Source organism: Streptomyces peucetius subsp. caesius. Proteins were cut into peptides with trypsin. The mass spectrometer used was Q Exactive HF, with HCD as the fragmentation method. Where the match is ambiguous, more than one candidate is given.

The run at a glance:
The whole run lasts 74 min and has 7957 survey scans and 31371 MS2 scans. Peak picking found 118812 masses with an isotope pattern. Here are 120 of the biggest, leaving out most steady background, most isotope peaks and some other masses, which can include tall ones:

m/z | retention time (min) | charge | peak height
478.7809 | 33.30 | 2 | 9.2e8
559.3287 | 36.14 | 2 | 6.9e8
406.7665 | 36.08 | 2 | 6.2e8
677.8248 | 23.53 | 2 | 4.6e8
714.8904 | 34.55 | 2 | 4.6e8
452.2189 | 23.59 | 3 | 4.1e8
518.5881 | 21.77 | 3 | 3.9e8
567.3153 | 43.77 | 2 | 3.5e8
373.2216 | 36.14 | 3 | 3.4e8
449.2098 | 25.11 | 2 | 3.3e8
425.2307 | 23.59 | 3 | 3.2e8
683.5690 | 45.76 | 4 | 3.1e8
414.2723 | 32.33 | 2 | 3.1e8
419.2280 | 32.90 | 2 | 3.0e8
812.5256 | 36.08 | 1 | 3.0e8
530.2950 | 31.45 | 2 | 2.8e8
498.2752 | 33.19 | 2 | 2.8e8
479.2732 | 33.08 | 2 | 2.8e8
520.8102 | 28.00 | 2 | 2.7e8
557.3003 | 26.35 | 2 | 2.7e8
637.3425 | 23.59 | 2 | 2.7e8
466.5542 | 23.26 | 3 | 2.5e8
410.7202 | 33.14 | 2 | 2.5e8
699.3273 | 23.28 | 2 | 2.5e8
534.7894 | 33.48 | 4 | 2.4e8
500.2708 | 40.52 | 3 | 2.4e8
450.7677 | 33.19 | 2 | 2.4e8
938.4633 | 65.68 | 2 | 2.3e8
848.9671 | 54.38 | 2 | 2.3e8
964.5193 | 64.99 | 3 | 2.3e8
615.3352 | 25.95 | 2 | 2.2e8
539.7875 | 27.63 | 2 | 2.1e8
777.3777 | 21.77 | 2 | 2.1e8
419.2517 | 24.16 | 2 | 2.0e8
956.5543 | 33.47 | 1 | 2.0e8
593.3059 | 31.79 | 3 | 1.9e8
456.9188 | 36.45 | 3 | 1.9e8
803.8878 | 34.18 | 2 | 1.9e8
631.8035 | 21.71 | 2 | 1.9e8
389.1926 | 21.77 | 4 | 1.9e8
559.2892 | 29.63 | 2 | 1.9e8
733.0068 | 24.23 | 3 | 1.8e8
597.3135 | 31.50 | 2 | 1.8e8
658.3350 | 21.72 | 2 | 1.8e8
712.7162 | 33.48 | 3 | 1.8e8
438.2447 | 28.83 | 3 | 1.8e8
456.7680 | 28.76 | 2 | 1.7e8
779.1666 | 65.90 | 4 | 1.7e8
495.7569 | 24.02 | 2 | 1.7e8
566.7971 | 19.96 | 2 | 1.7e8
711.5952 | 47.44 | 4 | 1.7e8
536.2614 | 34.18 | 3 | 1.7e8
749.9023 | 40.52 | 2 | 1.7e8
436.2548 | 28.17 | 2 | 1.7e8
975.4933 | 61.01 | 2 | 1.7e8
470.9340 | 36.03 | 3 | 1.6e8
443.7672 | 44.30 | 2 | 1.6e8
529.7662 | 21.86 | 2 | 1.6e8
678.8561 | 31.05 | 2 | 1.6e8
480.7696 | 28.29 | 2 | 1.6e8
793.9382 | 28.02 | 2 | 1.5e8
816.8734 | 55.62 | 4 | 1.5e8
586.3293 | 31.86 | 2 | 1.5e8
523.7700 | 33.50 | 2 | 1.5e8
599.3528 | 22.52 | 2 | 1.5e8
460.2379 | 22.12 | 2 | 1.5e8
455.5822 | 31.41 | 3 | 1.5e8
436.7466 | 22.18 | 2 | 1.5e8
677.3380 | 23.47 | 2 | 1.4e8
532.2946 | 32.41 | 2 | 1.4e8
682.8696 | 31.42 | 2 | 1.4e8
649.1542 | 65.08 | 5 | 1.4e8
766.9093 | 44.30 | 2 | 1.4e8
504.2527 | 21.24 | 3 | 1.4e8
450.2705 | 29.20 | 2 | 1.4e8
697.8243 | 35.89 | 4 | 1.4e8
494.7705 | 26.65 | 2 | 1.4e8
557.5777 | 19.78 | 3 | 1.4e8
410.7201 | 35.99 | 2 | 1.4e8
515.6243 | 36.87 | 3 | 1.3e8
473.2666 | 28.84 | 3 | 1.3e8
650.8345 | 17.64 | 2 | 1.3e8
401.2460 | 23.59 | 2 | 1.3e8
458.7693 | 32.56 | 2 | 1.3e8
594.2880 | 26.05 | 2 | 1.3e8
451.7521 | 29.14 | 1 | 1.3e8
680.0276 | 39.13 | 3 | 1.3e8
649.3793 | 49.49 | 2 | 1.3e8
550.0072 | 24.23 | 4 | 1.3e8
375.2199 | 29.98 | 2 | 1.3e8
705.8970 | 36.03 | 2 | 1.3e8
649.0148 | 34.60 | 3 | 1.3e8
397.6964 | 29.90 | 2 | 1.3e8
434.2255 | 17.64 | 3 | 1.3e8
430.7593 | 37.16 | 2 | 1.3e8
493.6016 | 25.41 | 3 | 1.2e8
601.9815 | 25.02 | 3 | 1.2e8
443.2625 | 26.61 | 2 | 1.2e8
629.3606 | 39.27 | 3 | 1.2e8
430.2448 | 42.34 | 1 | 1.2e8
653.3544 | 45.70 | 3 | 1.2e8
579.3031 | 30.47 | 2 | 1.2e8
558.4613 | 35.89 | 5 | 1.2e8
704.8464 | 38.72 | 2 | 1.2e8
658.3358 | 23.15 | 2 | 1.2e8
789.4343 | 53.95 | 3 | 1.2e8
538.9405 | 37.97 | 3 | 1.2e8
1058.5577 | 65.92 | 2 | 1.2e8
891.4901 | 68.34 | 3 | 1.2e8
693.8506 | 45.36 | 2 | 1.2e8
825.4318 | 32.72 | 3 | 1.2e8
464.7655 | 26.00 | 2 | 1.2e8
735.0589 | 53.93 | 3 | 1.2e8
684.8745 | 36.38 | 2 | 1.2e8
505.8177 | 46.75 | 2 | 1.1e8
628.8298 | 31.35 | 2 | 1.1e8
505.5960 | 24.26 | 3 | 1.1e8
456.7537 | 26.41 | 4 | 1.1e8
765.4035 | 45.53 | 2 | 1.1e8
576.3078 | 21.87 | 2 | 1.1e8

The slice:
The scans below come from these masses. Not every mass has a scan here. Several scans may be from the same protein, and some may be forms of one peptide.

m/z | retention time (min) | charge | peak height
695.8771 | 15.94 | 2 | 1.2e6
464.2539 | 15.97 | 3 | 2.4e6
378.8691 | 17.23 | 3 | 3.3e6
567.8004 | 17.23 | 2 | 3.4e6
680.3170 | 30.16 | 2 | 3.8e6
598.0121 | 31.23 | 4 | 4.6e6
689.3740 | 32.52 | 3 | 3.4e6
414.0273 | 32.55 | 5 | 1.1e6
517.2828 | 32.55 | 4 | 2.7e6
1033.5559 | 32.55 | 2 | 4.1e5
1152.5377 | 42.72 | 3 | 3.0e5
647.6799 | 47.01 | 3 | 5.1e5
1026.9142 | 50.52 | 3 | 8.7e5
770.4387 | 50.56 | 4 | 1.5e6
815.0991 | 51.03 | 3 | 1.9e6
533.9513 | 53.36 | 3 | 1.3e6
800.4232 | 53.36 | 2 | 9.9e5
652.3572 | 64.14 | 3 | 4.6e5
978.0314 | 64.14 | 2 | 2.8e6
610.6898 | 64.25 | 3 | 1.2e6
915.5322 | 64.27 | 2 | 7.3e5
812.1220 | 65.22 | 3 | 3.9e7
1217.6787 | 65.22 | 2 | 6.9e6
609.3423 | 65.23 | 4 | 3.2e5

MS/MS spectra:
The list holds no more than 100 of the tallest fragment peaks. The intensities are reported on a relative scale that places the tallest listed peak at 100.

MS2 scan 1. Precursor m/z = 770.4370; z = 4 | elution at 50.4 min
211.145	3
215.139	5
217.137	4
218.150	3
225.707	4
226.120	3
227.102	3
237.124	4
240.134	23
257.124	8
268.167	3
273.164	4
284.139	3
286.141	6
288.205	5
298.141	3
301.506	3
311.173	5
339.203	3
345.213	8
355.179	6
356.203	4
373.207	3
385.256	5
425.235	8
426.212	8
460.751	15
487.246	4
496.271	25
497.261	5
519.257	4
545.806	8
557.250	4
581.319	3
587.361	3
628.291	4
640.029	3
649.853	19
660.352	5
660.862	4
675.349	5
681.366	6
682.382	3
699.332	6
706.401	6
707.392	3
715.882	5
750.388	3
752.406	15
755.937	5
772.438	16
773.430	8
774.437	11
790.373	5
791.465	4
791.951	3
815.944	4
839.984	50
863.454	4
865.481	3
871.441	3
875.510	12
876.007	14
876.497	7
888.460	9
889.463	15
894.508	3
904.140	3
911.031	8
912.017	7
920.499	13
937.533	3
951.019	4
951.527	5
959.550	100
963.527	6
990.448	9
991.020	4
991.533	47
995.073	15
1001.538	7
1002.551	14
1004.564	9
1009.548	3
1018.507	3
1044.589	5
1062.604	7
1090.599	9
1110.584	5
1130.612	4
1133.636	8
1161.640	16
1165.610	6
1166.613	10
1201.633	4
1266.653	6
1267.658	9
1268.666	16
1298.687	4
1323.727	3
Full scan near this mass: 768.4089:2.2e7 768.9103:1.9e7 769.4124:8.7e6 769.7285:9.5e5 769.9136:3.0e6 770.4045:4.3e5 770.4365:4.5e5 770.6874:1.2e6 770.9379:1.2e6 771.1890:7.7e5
Best match: AVQRPEAPAAVAPAAPAVATVTAQAERVPLR
Reliability: 99%
Also possible: none
Matched peaks:
- internal PL, 211.145
- internal PE, 227.102
- internal APA, 240.134
- internal VAP, 268.167
- y2, 288.205
- internal PEA, 298.141
- internal APAA, 311.173
- internal PAAV, 339.203
- internal ATVT, 373.207
- y3, 385.256
- b8^2, 425.235
- b9^2, 460.751
- b10^2, 496.271
- b11^2, 545.806
- b12^2, 581.319
- y19^3, 640.029
- b6, 681.366
- y13^2, 706.401
- b7, 752.406
- y14^2, 755.937
- y15^2, 791.465
- y16^2, 839.984
- y17^2, 875.510
- y17^2 isotope, 876.007
- y18^2, 911.031
- b9, 920.499
- y19-NH3^2, 951.019
- y8-NH3, 951.527
- y19^2, 959.550
- b10, 991.533
- y20^2, 995.073
- y21^2, 1044.589
- a11, 1062.604
- b11, 1090.599
- b12, 1161.640
- y12-NH3, 1323.727

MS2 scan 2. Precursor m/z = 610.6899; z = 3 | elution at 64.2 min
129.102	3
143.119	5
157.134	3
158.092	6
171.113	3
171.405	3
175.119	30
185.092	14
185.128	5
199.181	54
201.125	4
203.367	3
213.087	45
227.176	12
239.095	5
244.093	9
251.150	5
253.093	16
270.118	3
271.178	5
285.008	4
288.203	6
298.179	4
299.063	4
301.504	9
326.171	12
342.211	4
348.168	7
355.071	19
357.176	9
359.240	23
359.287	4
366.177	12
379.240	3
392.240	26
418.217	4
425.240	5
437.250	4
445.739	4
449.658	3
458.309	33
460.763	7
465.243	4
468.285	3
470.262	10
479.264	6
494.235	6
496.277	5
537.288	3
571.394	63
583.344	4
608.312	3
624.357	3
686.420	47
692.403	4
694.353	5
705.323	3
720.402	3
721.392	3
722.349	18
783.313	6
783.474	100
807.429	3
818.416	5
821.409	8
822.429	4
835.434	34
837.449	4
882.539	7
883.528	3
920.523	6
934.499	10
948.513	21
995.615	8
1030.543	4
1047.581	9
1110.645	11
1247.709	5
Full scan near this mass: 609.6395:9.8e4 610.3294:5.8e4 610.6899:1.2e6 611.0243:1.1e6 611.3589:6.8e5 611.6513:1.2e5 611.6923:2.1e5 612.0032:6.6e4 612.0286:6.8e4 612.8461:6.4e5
Best match: LINELHDLVPDIVAIR
Reliability: 99%
Also possible: none
Matched peaks:
- internal VA-CO, 143.119
- internal AI-CO, 157.134
- y1-NH3, 158.092
- internal VA, 171.113
- y1, 175.119
- internal PD-CO, 185.092
- internal AI, 185.128
- a2, 199.181
- internal PD, 213.087
- b2, 227.176
- internal NE, 244.093
- internal LH, 251.150
- internal HD, 253.093
- y2-NH3, 271.178
- y2, 288.203
- internal PDI, 326.171
- y3-NH3, 342.211
- internal INE, 357.176
- y3, 359.240
- internal LHD, 366.177
- y7^2, 392.240
- b7^2, 418.217
- internal DLVP, 425.240
- y4, 458.309
- internal HDLV, 465.243
- b4, 470.262
- internal LHDL, 479.264
- internal NELH, 494.235
- internal PDIVA, 496.277
- y5, 571.394
- b5, 583.344
- y11^2, 624.357
- y6, 686.420
- b6, 720.402
- y7, 783.474
- b7, 835.434
- y8, 882.539
- a8, 920.523
- b8, 948.513
- y9, 995.615
- b9, 1047.581
- y10, 1110.645
- y11, 1247.709

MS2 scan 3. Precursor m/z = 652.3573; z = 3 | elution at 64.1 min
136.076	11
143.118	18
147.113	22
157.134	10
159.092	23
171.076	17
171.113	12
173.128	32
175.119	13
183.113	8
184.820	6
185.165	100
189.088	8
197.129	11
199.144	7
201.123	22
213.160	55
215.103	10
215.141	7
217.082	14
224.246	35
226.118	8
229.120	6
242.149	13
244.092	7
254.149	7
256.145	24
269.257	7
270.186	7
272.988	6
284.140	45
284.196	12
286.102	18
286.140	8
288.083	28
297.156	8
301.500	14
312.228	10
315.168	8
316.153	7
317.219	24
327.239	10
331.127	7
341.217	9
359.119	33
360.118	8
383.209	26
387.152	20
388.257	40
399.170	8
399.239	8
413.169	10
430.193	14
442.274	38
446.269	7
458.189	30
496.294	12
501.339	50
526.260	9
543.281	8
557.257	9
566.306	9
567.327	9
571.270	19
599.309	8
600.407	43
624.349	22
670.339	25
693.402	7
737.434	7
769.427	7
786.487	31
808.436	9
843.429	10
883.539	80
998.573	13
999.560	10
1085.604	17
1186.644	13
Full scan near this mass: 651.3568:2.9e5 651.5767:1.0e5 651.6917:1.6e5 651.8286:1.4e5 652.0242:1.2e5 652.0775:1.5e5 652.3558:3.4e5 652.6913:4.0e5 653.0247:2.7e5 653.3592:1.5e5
Best match: LVVDGDAVTSDPWVLAGIK
Reliability: 99%
Also possible: none
Matched peaks:
- internal AV-CO, 143.118
- y1, 147.113
- Imm-W, 159.092
- internal TS-H2O, 171.076
- internal AV, 171.113
- internal VT-CO, 173.128
- internal VT-H2O, 183.113
- a2, 185.165
- internal TS, 189.088
- internal VV, 199.144
- internal VT, 201.123
- b2, 213.160
- internal VD, 215.103
- internal LAG, 242.149
- internal GDA, 244.092
- internal PW-CO, 256.145
- internal PW, 284.140
- internal VLA, 284.196
- internal DAV, 286.140
- internal DGD, 288.083
- b3, 312.228
- y3, 317.219
- internal VLAG, 341.217
- internal DGDA, 359.119
- internal PWV, 383.209
- internal VDGD, 387.152
- y4, 388.257
- internal DPW, 399.170
- internal WVL, 399.239
- y8^2, 442.274
- internal PWVL, 496.294
- y5, 501.339
- internal PWVLA, 567.327
- b6, 599.309
- y6, 600.407
- internal PWVLAG, 624.349
- b7, 670.339
- y7, 786.487
- y8, 883.539
- y9, 998.573
- y10, 1085.604
- y11, 1186.644

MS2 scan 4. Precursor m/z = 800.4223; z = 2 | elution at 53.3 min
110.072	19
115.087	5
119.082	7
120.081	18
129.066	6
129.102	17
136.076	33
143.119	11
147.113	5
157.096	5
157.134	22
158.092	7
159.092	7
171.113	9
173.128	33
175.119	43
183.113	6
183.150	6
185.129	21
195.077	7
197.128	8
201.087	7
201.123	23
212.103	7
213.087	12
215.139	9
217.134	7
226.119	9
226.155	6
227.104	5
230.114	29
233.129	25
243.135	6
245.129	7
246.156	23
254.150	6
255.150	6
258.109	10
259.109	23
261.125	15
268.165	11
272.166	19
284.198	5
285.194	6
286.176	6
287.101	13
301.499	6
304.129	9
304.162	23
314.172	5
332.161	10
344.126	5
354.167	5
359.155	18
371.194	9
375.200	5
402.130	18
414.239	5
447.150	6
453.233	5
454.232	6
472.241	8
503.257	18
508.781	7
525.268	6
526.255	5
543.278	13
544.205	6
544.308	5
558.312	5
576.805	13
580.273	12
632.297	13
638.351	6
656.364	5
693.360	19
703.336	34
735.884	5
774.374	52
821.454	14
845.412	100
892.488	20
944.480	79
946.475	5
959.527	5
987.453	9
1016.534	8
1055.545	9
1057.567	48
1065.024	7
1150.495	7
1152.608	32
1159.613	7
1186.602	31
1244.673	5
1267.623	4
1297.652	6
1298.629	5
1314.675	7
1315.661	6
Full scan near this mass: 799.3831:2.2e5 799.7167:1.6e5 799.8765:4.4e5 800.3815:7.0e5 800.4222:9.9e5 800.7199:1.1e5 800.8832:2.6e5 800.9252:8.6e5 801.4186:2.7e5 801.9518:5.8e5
Best match: ALTQELVAAAEQEAR
Reliability: 99%
Also possible: none
Matched peaks:
- internal VA-CO, 143.119
- a2, 157.134
- y1-NH3, 158.092
- internal VA, 171.113
- y1, 175.119
- b2, 185.129
- internal LT-H2O, 197.128
- internal AE, 201.087
- internal TQ-H2O, 212.103
- internal LT, 215.139
- internal TQ, 230.114
- internal EL, 243.135
- y2, 246.156
- internal QE, 258.109
- b3-H2O, 268.165
- internal LVA, 284.198
- b3, 286.176
- internal TQE, 359.155
- internal QEL, 371.194
- y3, 375.200
- b4, 414.239
- internal LTQE, 472.241
- y4, 503.257
- b5-H2O, 525.268
- b5-NH3, 526.255
- b5, 543.278
- y5, 632.297
- b6-H2O, 638.351
- b6, 656.364
- y6, 703.336
- y7, 774.374
- y8, 845.412
- y9, 944.480
- y10, 1057.567
- y11, 1186.602
- y12-NH3, 1297.652
- y12, 1314.675

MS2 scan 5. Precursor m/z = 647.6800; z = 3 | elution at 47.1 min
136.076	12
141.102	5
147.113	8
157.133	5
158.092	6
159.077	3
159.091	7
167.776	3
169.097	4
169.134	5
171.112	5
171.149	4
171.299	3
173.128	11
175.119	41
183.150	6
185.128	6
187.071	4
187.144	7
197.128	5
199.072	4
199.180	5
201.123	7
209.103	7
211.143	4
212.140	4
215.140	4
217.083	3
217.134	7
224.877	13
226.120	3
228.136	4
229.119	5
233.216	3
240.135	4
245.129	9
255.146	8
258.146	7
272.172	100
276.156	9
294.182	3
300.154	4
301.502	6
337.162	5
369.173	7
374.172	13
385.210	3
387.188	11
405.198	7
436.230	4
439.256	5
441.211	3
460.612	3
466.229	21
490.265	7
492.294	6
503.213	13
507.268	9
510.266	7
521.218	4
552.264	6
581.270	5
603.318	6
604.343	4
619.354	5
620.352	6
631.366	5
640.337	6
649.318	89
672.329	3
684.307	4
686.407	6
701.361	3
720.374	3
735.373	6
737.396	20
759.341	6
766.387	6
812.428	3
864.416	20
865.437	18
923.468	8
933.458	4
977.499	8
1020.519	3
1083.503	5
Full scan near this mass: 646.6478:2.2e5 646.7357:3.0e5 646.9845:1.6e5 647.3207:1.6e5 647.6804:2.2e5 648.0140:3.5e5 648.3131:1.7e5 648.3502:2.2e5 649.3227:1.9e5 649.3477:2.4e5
Best match: AHQVALDELVGAPPVGDPR
Reliability: 99%
Also possible: none
Matched peaks:
- y1-NH3, 158.092
- y1, 175.119
- b2, 209.103
- internal GAP, 226.120
- internal VGA, 228.136
- b5-H2O^2, 245.129
- y2-NH3, 255.146
- y2, 272.172
- internal PPV, 294.182
- internal ALD, 300.154
- b3, 337.162
- b4, 436.230
- internal PPVGD, 466.229
- b5, 507.268
- b6-NH3, 603.318
- b6, 620.352
- y6, 640.337
- y7-NH3, 720.374
- b7, 735.373
- y7, 737.396
- b8, 864.416
- b9, 977.499

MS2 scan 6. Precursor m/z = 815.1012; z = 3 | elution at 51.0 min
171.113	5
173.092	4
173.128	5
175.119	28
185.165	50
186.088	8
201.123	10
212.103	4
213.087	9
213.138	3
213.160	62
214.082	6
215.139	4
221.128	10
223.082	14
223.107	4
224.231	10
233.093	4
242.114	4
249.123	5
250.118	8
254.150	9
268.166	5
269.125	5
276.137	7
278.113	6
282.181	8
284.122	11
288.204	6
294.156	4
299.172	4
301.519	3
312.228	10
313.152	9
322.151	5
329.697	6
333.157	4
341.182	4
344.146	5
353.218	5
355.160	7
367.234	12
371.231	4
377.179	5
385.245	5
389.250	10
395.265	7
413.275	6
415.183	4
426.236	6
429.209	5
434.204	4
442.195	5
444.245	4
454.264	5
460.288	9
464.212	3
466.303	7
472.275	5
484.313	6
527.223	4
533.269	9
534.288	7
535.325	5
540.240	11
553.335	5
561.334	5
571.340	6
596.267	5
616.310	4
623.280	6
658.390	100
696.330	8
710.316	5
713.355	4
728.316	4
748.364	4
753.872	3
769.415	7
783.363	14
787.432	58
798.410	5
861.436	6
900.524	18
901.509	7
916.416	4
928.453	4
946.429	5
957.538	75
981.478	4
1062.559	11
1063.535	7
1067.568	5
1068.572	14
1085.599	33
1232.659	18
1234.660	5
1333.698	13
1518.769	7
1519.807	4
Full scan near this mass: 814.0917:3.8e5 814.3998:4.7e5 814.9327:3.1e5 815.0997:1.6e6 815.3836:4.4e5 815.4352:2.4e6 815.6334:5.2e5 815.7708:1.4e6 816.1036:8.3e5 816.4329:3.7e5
Best match: IVVTASPDAAGQTFQGIEPTATIR
Reliability: 85%
Also possible: IVVTASPDAAGQTFQGIEPTATLR (prob. 15%)
The I/L forms fit the peaks equally well.
Matched peaks (first sequence):
- internal GI, 171.113
- internal TA, 173.092
- internal VT-CO, 173.128
- y1, 175.119
- a2, 185.165
- internal GQ, 186.088
- internal VT, 201.123
- internal PD, 213.087
- b2, 213.160
- internal TI, 215.139
- internal TF-CO, 221.128
- internal TF, 249.123
- internal FQ, 276.137
- internal PDA, 284.122
- y2, 288.204
- internal QGI, 299.172
- b3, 312.228
- y6^2, 329.697
- internal FQG, 333.157
- internal PDAA, 355.160
- internal VVTA, 371.231
- y3, 389.250
- b4-H2O, 395.265
- b4, 413.275
- internal GQTF, 434.204
- y4, 460.288
- b5-H2O, 466.303
- b5, 484.313
- internal PDAAGQ, 540.240
- b6-H2O, 553.335
- y5, 561.334
- b6, 571.340
- y6, 658.390
- y7-H2O, 769.415
- y7, 787.432
- y8, 900.524
- y18-NH3^2, 928.453
- y9, 957.538
- y10-NH3, 1068.572
- y10, 1085.599
- y11, 1232.659
- y12, 1333.698
Probable second peptide in the scan: NYGAGIDDRLTGLHETAPWNEYSYGVSDR, charge 4, m/z 814.88; its peaks: b2 278.113, y3 377.179, y5 533.269, y6 696.330, y7 783.363, y8 946.429

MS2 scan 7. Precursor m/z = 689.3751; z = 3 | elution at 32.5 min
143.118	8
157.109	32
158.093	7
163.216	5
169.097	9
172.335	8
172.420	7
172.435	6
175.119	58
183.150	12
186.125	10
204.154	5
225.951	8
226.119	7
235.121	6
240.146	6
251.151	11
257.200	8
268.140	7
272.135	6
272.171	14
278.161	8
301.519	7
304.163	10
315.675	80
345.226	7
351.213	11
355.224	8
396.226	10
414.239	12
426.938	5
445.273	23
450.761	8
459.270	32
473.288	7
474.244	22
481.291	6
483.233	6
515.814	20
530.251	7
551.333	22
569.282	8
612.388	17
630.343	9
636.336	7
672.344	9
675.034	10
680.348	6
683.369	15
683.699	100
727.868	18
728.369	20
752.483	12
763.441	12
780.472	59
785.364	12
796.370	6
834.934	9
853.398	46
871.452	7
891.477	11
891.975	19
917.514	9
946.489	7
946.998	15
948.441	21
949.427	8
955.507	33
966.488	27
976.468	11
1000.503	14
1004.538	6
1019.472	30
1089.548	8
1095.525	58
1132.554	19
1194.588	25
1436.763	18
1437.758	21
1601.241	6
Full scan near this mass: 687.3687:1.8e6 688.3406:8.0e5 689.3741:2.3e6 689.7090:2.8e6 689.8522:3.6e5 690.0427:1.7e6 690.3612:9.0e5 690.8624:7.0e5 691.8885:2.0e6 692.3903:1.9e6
Best match: RQLTIPAHLAYGDRGAGGGR
Reliability: 99%
Also possible: none
Matched peaks:
- y1-H2O, 157.109
- y1-NH3, 158.093
- internal PA, 169.097
- y1, 175.119
- internal HL, 251.151
- b2-NH3, 268.140
- y3-NH3, 272.135
- y7^2, 315.675
- b6^2, 355.224
- b8-NH3^2, 450.761
- b8^2, 459.270
- y6, 474.244
- b4-H2O, 481.291
- y10^2, 483.233
- b9^2, 515.814
- b10^2, 551.333
- b5, 612.388
- y7, 630.343
- parent-H2O^3, 683.369
- parent-NH3^3, 683.699
- y15^2, 727.868
- y15^2 isotope, 728.369
- a7, 752.483
- b7-NH3, 763.441
- b7, 780.472
- y9-NH3, 785.364
- y17^2, 834.934
- y18^2, 891.477
- y18^2 isotope, 891.975
- b19^2, 946.489
- y19-NH3^2, 946.998
- y10-NH3, 948.441
- y19^2, 955.507
- y11-NH3, 1019.472
- y12-NH3, 1132.554
- b13, 1436.763
- b13 isotope, 1437.758

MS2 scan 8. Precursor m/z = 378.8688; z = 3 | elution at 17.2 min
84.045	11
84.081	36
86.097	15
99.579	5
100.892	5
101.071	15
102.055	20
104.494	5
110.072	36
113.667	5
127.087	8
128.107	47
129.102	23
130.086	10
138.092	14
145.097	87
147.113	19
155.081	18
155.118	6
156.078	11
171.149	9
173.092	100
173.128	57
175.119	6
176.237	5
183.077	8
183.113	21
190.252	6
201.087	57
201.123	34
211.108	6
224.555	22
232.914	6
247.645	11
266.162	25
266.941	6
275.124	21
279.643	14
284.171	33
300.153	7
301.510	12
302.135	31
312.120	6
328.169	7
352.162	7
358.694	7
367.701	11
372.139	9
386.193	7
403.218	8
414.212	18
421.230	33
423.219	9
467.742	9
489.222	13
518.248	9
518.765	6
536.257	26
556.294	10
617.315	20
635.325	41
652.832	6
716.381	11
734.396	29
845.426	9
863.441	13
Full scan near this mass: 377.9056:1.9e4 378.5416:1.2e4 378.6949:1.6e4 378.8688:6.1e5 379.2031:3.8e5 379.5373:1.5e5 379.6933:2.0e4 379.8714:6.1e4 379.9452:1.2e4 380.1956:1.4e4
Best match: VTAEVVDHHK
Reliability: 99%
Also possible: none
Matched peaks:
- Imm-E-H2O, 84.045
- Imm-K-NH3, 84.081
- Imm-E, 102.055
- Imm-H, 110.072
- y1-H2O, 129.102
- y1-NH3, 130.086
- y1, 147.113
- a2, 173.128
- b2-H2O, 183.113
- b2, 201.123
- y2-H2O, 266.162
- y2, 284.171
- internal AEV, 300.153
- internal TAE, 302.135
- internal VDH, 352.162
- y6-H2O^2, 358.694
- y6^2, 367.701
- y3-H2O, 403.218
- y3, 421.230
- y7-H2O^2, 423.219
- y8^2, 467.742
- internal VDHH, 489.222
- y4-H2O, 518.248
- y4, 536.257
- y5-H2O, 617.315
- y5, 635.325
- y6-H2O, 716.381
- y6, 734.396
- y7-H2O, 845.426
- y7, 863.441

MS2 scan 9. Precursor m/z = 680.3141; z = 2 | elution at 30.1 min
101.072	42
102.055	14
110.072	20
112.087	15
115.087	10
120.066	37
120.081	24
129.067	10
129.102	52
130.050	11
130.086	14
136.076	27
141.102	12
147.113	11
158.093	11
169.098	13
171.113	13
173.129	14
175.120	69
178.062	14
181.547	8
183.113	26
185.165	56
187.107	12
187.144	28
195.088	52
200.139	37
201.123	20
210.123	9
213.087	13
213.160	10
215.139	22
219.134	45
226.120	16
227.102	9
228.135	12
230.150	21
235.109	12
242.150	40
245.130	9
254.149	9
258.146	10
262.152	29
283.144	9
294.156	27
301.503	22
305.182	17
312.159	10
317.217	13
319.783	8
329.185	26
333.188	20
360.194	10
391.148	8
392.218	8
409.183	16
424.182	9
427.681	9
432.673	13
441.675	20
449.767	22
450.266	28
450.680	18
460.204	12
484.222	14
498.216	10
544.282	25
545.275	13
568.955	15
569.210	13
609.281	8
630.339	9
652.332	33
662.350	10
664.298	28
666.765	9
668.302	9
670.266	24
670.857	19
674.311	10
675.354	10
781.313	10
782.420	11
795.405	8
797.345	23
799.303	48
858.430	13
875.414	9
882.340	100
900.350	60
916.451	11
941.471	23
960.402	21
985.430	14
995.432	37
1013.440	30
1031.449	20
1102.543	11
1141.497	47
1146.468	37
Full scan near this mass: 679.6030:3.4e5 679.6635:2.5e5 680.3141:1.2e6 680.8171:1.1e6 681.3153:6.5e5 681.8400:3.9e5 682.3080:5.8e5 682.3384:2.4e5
Best match: GHVDC(cam)TETLQVT
Reliability: 99%
Also possible: none
Matched peaks:
- Imm-Q, 101.072
- y1-H2O, 102.055
- Imm-H, 110.072
- y1, 120.066
- b2, 195.088
- y2-H2O, 201.123
- y2, 219.134
- b3, 294.156
- y3-H2O, 329.185
- b7-H2O^2, 391.148
- b4, 409.183
- b8-H2O^2, 441.675
- b8^2, 450.680
- b9-H2O^2, 498.216
- b5, 569.210
- b6, 670.266
- b7, 799.303
- b8-H2O, 882.340
- b8, 900.350
- b9-H2O, 995.432
- b9, 1013.440
- b10, 1141.497

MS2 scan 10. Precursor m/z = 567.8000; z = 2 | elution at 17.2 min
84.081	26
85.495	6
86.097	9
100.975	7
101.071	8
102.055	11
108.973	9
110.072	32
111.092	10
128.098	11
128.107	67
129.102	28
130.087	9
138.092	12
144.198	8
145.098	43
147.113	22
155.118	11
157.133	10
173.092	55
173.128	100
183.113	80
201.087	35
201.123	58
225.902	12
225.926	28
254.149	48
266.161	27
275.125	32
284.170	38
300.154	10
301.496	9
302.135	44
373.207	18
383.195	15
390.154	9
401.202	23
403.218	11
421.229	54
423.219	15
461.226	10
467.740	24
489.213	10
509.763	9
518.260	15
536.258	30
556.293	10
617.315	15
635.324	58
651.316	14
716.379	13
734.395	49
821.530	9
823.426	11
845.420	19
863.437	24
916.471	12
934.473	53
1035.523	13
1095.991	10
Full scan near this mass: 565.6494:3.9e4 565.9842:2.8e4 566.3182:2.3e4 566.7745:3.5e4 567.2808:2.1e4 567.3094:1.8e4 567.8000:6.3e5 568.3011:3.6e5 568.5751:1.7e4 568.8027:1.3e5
The same neutral mass as scan 8, at another charge and at about the same time. Recurring here: scan 8's y1, y2, y3, y4, y5, y6, y7 and y8^2.
Best match: VTAEVVDHHK
Reliability: 99%
Also possible: none
Matched peaks:
- Imm-K-NH3, 84.081
- Imm-E, 102.055
- Imm-H, 110.072
- y1-H2O, 129.102
- y1-NH3, 130.087
- internal TA-CO, 145.098
- y1, 147.113
- internal TA, 173.092
- a2, 173.128
- b2-H2O, 183.113
- internal AE, 201.087
- b2, 201.123
- b3-H2O, 254.149
- y2-H2O, 266.161
- internal HH, 275.125
- y2, 284.170
- internal AEV, 300.154
- internal TAE, 302.135
- a4, 373.207
- b4-H2O, 383.195
- internal DHH, 390.154
- b4, 401.202
- y3-H2O, 403.218
- y3, 421.229
- y7-H2O^2, 423.219
- y8^2, 467.740
- y9^2, 518.260
- y4, 536.258
- y5-H2O, 617.315
- y5, 635.324
- y6-H2O, 716.379
- y6, 734.395
- y7-H2O, 845.420
- y7, 863.437
- y8-H2O, 916.471
- y8, 934.473
- y9, 1035.523

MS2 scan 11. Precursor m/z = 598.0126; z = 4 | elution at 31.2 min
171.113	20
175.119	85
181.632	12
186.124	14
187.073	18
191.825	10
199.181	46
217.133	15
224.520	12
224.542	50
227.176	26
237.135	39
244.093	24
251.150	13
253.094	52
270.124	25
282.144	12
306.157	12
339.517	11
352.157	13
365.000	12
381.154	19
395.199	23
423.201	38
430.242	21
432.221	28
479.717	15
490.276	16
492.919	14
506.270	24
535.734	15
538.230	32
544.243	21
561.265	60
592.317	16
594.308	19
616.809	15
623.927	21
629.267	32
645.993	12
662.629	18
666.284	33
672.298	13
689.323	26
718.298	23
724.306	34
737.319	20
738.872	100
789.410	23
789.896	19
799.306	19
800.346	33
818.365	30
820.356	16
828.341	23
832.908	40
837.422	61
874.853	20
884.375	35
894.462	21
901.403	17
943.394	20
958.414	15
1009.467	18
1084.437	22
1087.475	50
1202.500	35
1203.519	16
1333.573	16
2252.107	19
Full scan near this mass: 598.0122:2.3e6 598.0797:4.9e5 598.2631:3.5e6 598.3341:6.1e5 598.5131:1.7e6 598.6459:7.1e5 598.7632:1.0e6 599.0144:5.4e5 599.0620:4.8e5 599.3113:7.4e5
Best match: no reliable match

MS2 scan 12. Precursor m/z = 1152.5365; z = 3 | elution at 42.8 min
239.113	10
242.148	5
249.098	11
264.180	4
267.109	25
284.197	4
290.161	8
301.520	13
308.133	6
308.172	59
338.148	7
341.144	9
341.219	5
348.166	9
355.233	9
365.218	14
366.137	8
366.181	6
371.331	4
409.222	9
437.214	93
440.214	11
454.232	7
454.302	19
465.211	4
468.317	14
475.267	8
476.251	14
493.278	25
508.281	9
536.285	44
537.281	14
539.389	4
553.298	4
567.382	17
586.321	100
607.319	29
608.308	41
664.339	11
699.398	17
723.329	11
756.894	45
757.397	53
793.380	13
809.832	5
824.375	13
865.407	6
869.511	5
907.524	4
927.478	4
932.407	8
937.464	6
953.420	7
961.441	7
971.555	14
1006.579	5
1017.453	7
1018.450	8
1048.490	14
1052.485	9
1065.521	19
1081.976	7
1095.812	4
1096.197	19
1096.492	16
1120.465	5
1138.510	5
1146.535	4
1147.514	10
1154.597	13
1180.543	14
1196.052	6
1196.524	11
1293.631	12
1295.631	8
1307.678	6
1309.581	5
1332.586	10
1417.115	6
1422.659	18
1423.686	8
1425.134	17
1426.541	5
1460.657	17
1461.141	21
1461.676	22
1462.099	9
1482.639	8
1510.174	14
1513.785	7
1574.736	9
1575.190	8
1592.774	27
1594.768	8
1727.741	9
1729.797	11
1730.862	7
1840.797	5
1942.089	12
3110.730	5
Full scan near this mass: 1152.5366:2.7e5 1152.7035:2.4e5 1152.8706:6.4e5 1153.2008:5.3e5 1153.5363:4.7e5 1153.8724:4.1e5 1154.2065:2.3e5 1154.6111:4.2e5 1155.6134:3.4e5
Best match: VAHEVAGEC(cam)VKEC(cam)EQHGIELDQLTDDQFAK
Reliability: 99%
Also possible: none
Matched peaks:
- internal HE-CO, 239.113
- internal QL, 242.148
- internal HE-H2O, 249.098
- internal HE, 267.109
- b3-H2O, 290.161
- b3, 308.172
- internal AHE, 338.148
- y3, 365.218
- a4, 409.222
- b4, 437.214
- y4-H2O, 475.267
- y4-NH3, 476.251
- y4, 493.278
- b5, 536.285
- b6, 607.319
- y5, 608.308
- b7, 664.339
- y6, 723.329
- b8, 793.380
- y7, 824.375
- y15^2, 865.407
- b16^2, 932.407
- y8, 937.464
- b9, 953.420
- b18^2, 1017.453
- y9-NH3, 1048.490
- b10, 1052.485
- y9, 1065.521
- b19^2, 1081.976
- b20^2, 1138.510
- parent-H2O^3, 1146.535
- y10, 1180.543
- b21^2, 1196.052
- y11, 1293.631
- y12, 1422.659
- y24^2, 1425.134
- y25^2, 1460.657
- y26^2, 1510.174
- y27^2, 1574.736
- y14, 1592.774

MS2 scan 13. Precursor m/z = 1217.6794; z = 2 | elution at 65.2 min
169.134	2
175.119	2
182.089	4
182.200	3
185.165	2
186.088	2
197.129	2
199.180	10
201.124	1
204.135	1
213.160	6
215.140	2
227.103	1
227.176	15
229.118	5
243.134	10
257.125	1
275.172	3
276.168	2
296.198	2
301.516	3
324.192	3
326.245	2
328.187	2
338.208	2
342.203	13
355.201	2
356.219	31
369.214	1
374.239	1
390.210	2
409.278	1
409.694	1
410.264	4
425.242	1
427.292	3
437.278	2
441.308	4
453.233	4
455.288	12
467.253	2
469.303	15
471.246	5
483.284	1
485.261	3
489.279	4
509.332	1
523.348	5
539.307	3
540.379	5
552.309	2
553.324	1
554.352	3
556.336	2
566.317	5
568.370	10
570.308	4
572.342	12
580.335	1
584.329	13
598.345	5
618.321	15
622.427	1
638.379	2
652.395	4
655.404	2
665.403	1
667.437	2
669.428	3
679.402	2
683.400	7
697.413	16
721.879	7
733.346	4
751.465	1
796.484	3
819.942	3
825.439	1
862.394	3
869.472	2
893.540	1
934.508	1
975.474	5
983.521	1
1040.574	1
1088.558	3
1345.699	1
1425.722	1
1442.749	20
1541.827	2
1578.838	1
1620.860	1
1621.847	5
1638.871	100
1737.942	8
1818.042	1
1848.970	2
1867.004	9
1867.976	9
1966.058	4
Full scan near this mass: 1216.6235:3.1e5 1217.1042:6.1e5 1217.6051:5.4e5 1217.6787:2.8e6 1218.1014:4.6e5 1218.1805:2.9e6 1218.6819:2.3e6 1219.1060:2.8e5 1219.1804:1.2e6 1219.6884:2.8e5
Best match: LLELVEVPVPEKLLEDEVNTR
Reliability: 99%
Also possible: none
Matched peaks:
- internal VP-CO, 169.134
- y1, 175.119
- internal LV-CO, 185.165
- internal VP, 197.129
- a2, 199.180
- internal VE-CO, 201.124
- internal LV, 213.160
- internal LE-CO, 215.140
- internal PE, 227.103
- b2, 227.176
- internal VE, 229.118
- internal LE, 243.134
- y2, 276.168
- internal VPV, 296.198
- internal ELV-H2O, 324.192
- internal VEV, 328.187
- b3-H2O, 338.208
- internal ELV, 342.203
- internal PEK, 355.201
- b3, 356.219
- y3, 390.210
- internal VEVP, 425.242
- a4, 441.308
- internal LELV, 455.288
- b4, 469.303
- internal ELVE, 471.246
- y4, 489.279
- a5, 540.379
- b5, 568.370
- y5, 618.321
- b6-H2O, 679.402
- b6, 697.413
- y12^2, 721.879
- y6, 733.346
- b7, 796.484
- y14^2, 819.942
- y7, 862.394
- y15^2, 869.472
- b8, 893.540
- y8, 975.474
- y17^2, 983.521
- y9, 1088.558
- y11, 1345.699
- y12-NH3, 1425.722
- y12, 1442.749
- y13, 1541.827
- y14-H2O, 1620.860
- y14-NH3, 1621.847
- y14, 1638.871
- y15, 1737.942
- y16-H2O, 1848.970
- y17, 1966.058

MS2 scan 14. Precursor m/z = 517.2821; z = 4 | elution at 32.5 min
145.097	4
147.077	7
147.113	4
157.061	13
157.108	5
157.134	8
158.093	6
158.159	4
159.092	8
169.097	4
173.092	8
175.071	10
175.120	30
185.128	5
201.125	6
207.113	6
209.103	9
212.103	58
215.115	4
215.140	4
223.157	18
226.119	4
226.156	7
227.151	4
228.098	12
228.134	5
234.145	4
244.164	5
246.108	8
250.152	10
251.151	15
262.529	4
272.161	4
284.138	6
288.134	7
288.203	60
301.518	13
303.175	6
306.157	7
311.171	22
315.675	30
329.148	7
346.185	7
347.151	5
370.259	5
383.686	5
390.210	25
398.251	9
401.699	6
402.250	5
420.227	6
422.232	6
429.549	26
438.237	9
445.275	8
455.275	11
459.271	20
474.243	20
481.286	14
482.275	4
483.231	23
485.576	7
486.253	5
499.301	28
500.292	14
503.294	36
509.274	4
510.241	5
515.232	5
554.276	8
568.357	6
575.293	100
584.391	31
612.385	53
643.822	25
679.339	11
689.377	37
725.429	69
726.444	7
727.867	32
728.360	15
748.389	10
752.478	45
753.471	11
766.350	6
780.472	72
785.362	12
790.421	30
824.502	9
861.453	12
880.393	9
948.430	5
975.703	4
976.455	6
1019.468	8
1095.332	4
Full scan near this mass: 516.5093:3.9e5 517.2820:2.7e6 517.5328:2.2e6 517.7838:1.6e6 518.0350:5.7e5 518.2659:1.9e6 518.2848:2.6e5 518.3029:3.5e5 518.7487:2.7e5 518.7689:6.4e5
Same neutral mass as scan 7, in a different charge state and at about the same time. The peaks in common include that scan's b5, b7, b8^2, y1, y6, y7^2, y10^2 and y15^2.
Best match: RQLTIPAHLAYGDRGAGGGR
Reliability: 99%
Also possible: none
Matched peaks:
- y1-H2O, 157.108
- internal LA-CO, 157.134
- y1-NH3, 158.093
- internal PA, 169.097
- y1, 175.120
- internal LA, 185.128
- internal AH, 209.103
- y2-NH3, 215.115
- internal LT, 215.140
- internal HL-CO, 223.157
- b4^2, 250.152
- internal HL, 251.151
- internal PAH, 306.157
- y7^2, 315.675
- y4, 346.185
- a3, 370.259
- b3, 398.251
- y9^2, 401.699
- y13^3, 429.549
- b8^2, 459.271
- y6, 474.243
- b4-H2O, 481.286
- b4-NH3, 482.275
- y10^2, 483.231
- y15^3, 485.576
- b4, 499.301
- y11-NH3^2, 510.241
- y12^2, 575.293
- a5, 584.391
- b5, 612.385
- y13^2, 643.822
- y14^2, 679.339
- parent^3, 689.377
- y15^2, 727.867
- a7, 752.478
- b7, 780.472
- y9-NH3, 785.362
- y10-NH3, 948.430
- y11-NH3, 1019.468

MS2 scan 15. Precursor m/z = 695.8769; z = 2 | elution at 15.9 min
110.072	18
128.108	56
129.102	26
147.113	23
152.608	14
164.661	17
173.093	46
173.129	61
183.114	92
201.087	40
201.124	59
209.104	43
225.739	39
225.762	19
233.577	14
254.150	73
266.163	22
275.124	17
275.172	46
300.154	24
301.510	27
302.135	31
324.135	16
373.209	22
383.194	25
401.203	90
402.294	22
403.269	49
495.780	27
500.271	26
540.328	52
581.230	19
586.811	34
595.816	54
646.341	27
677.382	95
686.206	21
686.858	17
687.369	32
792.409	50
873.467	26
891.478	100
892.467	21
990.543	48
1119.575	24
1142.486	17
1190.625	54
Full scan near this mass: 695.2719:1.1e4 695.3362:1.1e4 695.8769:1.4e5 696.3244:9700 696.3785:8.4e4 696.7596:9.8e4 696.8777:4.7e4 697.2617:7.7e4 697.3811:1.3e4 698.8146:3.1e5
Compared with scan 10, this peptide measures about 256.15 Da heavier. Shared peaks include that scan's b2, b4 and y1. Moved by the same mass: scan 10's y2 to 540.328 (y5 here), y3 to 677.382 (y6 here), y4 to 792.409 (y7 here), y5 to 891.478 (y8 here), y6 to 990.543 (y9 here).
Best match: VTAEVVDHHKGAK
Reliability: 99%
Also possible: none
Matched peaks:
- Imm-H, 110.072
- y1-H2O, 129.102
- y1, 147.113
- internal TA, 173.093
- a2, 173.129
- b2-H2O, 183.114
- internal AE, 201.087
- b2, 201.124
- b3-H2O, 254.150
- internal HK, 266.163
- internal HH, 275.124
- y3, 275.172
- internal AEV, 300.154
- internal TAE, 302.135
- a4, 373.209
- b4-H2O, 383.194
- b4, 401.203
- y4, 403.269
- y9^2, 495.780
- b5, 500.271
- y5, 540.328
- y11-H2O^2, 586.811
- y11^2, 595.816
- y12^2, 646.341
- y6, 677.382
- parent-H2O^2, 686.858
- parent-NH3^2, 687.369
- y7, 792.409
- y8-H2O, 873.467
- y8, 891.478
- y9, 990.543
- y10, 1119.575
- y11, 1190.625

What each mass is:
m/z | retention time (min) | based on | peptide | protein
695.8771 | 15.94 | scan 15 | VTAEVVDHHKGAK | rplU
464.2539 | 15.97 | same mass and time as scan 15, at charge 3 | VTAEVVDHHKGAK | rplU
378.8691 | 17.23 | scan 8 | VTAEVVDHHK | rplU
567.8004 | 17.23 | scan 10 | VTAEVVDHHK | rplU
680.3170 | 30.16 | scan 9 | GHVDC(cam)TETLQVT | -
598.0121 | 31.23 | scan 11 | unknown | -
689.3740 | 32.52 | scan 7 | RQLTIPAHLAYGDRGAGGGR | -
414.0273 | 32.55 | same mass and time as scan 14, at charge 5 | RQLTIPAHLAYGDRGAGGGR | -
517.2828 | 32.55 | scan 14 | RQLTIPAHLAYGDRGAGGGR | -
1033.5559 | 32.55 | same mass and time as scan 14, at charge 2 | RQLTIPAHLAYGDRGAGGGR | -
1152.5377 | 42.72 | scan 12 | VAHEVAGEC(cam)VKEC(cam)EQHGIELDQLTDDQFAK | -
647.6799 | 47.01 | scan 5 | AHQVALDELVGAPPVGDPR | -
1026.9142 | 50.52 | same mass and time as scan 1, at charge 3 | AVQRPEAPAAVAPAAPAVATVTAQAERVPLR | -
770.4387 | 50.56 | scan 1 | AVQRPEAPAAVAPAAPAVATVTAQAERVPLR | -
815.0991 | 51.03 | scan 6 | IVVTASPDAAGQTFQGIEPTATIR | -
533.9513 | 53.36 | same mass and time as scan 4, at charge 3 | ALTQELVAAAEQEAR | -
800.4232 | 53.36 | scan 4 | ALTQELVAAAEQEAR | -
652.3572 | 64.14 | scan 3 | LVVDGDAVTSDPWVLAGIK | rplU
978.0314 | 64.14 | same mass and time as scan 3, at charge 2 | LVVDGDAVTSDPWVLAGIK | rplU
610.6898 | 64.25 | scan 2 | LINELHDLVPDIVAIR | -
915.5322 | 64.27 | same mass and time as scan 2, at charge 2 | LINELHDLVPDIVAIR | -
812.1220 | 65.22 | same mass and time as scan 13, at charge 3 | LLELVEVPVPEKLLEDEVNTR | -
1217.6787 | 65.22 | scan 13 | LLELVEVPVPEKLLEDEVNTR | -
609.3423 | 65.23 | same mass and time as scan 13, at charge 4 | LLELVEVPVPEKLLEDEVNTR | -

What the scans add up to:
- Scans 3, 8, 10 and 15: 3 peptides of Large ribosomal subunit protein bL21 (rplU, A0ABY6I552). These scans cover residues 40-71 of its 106 residues.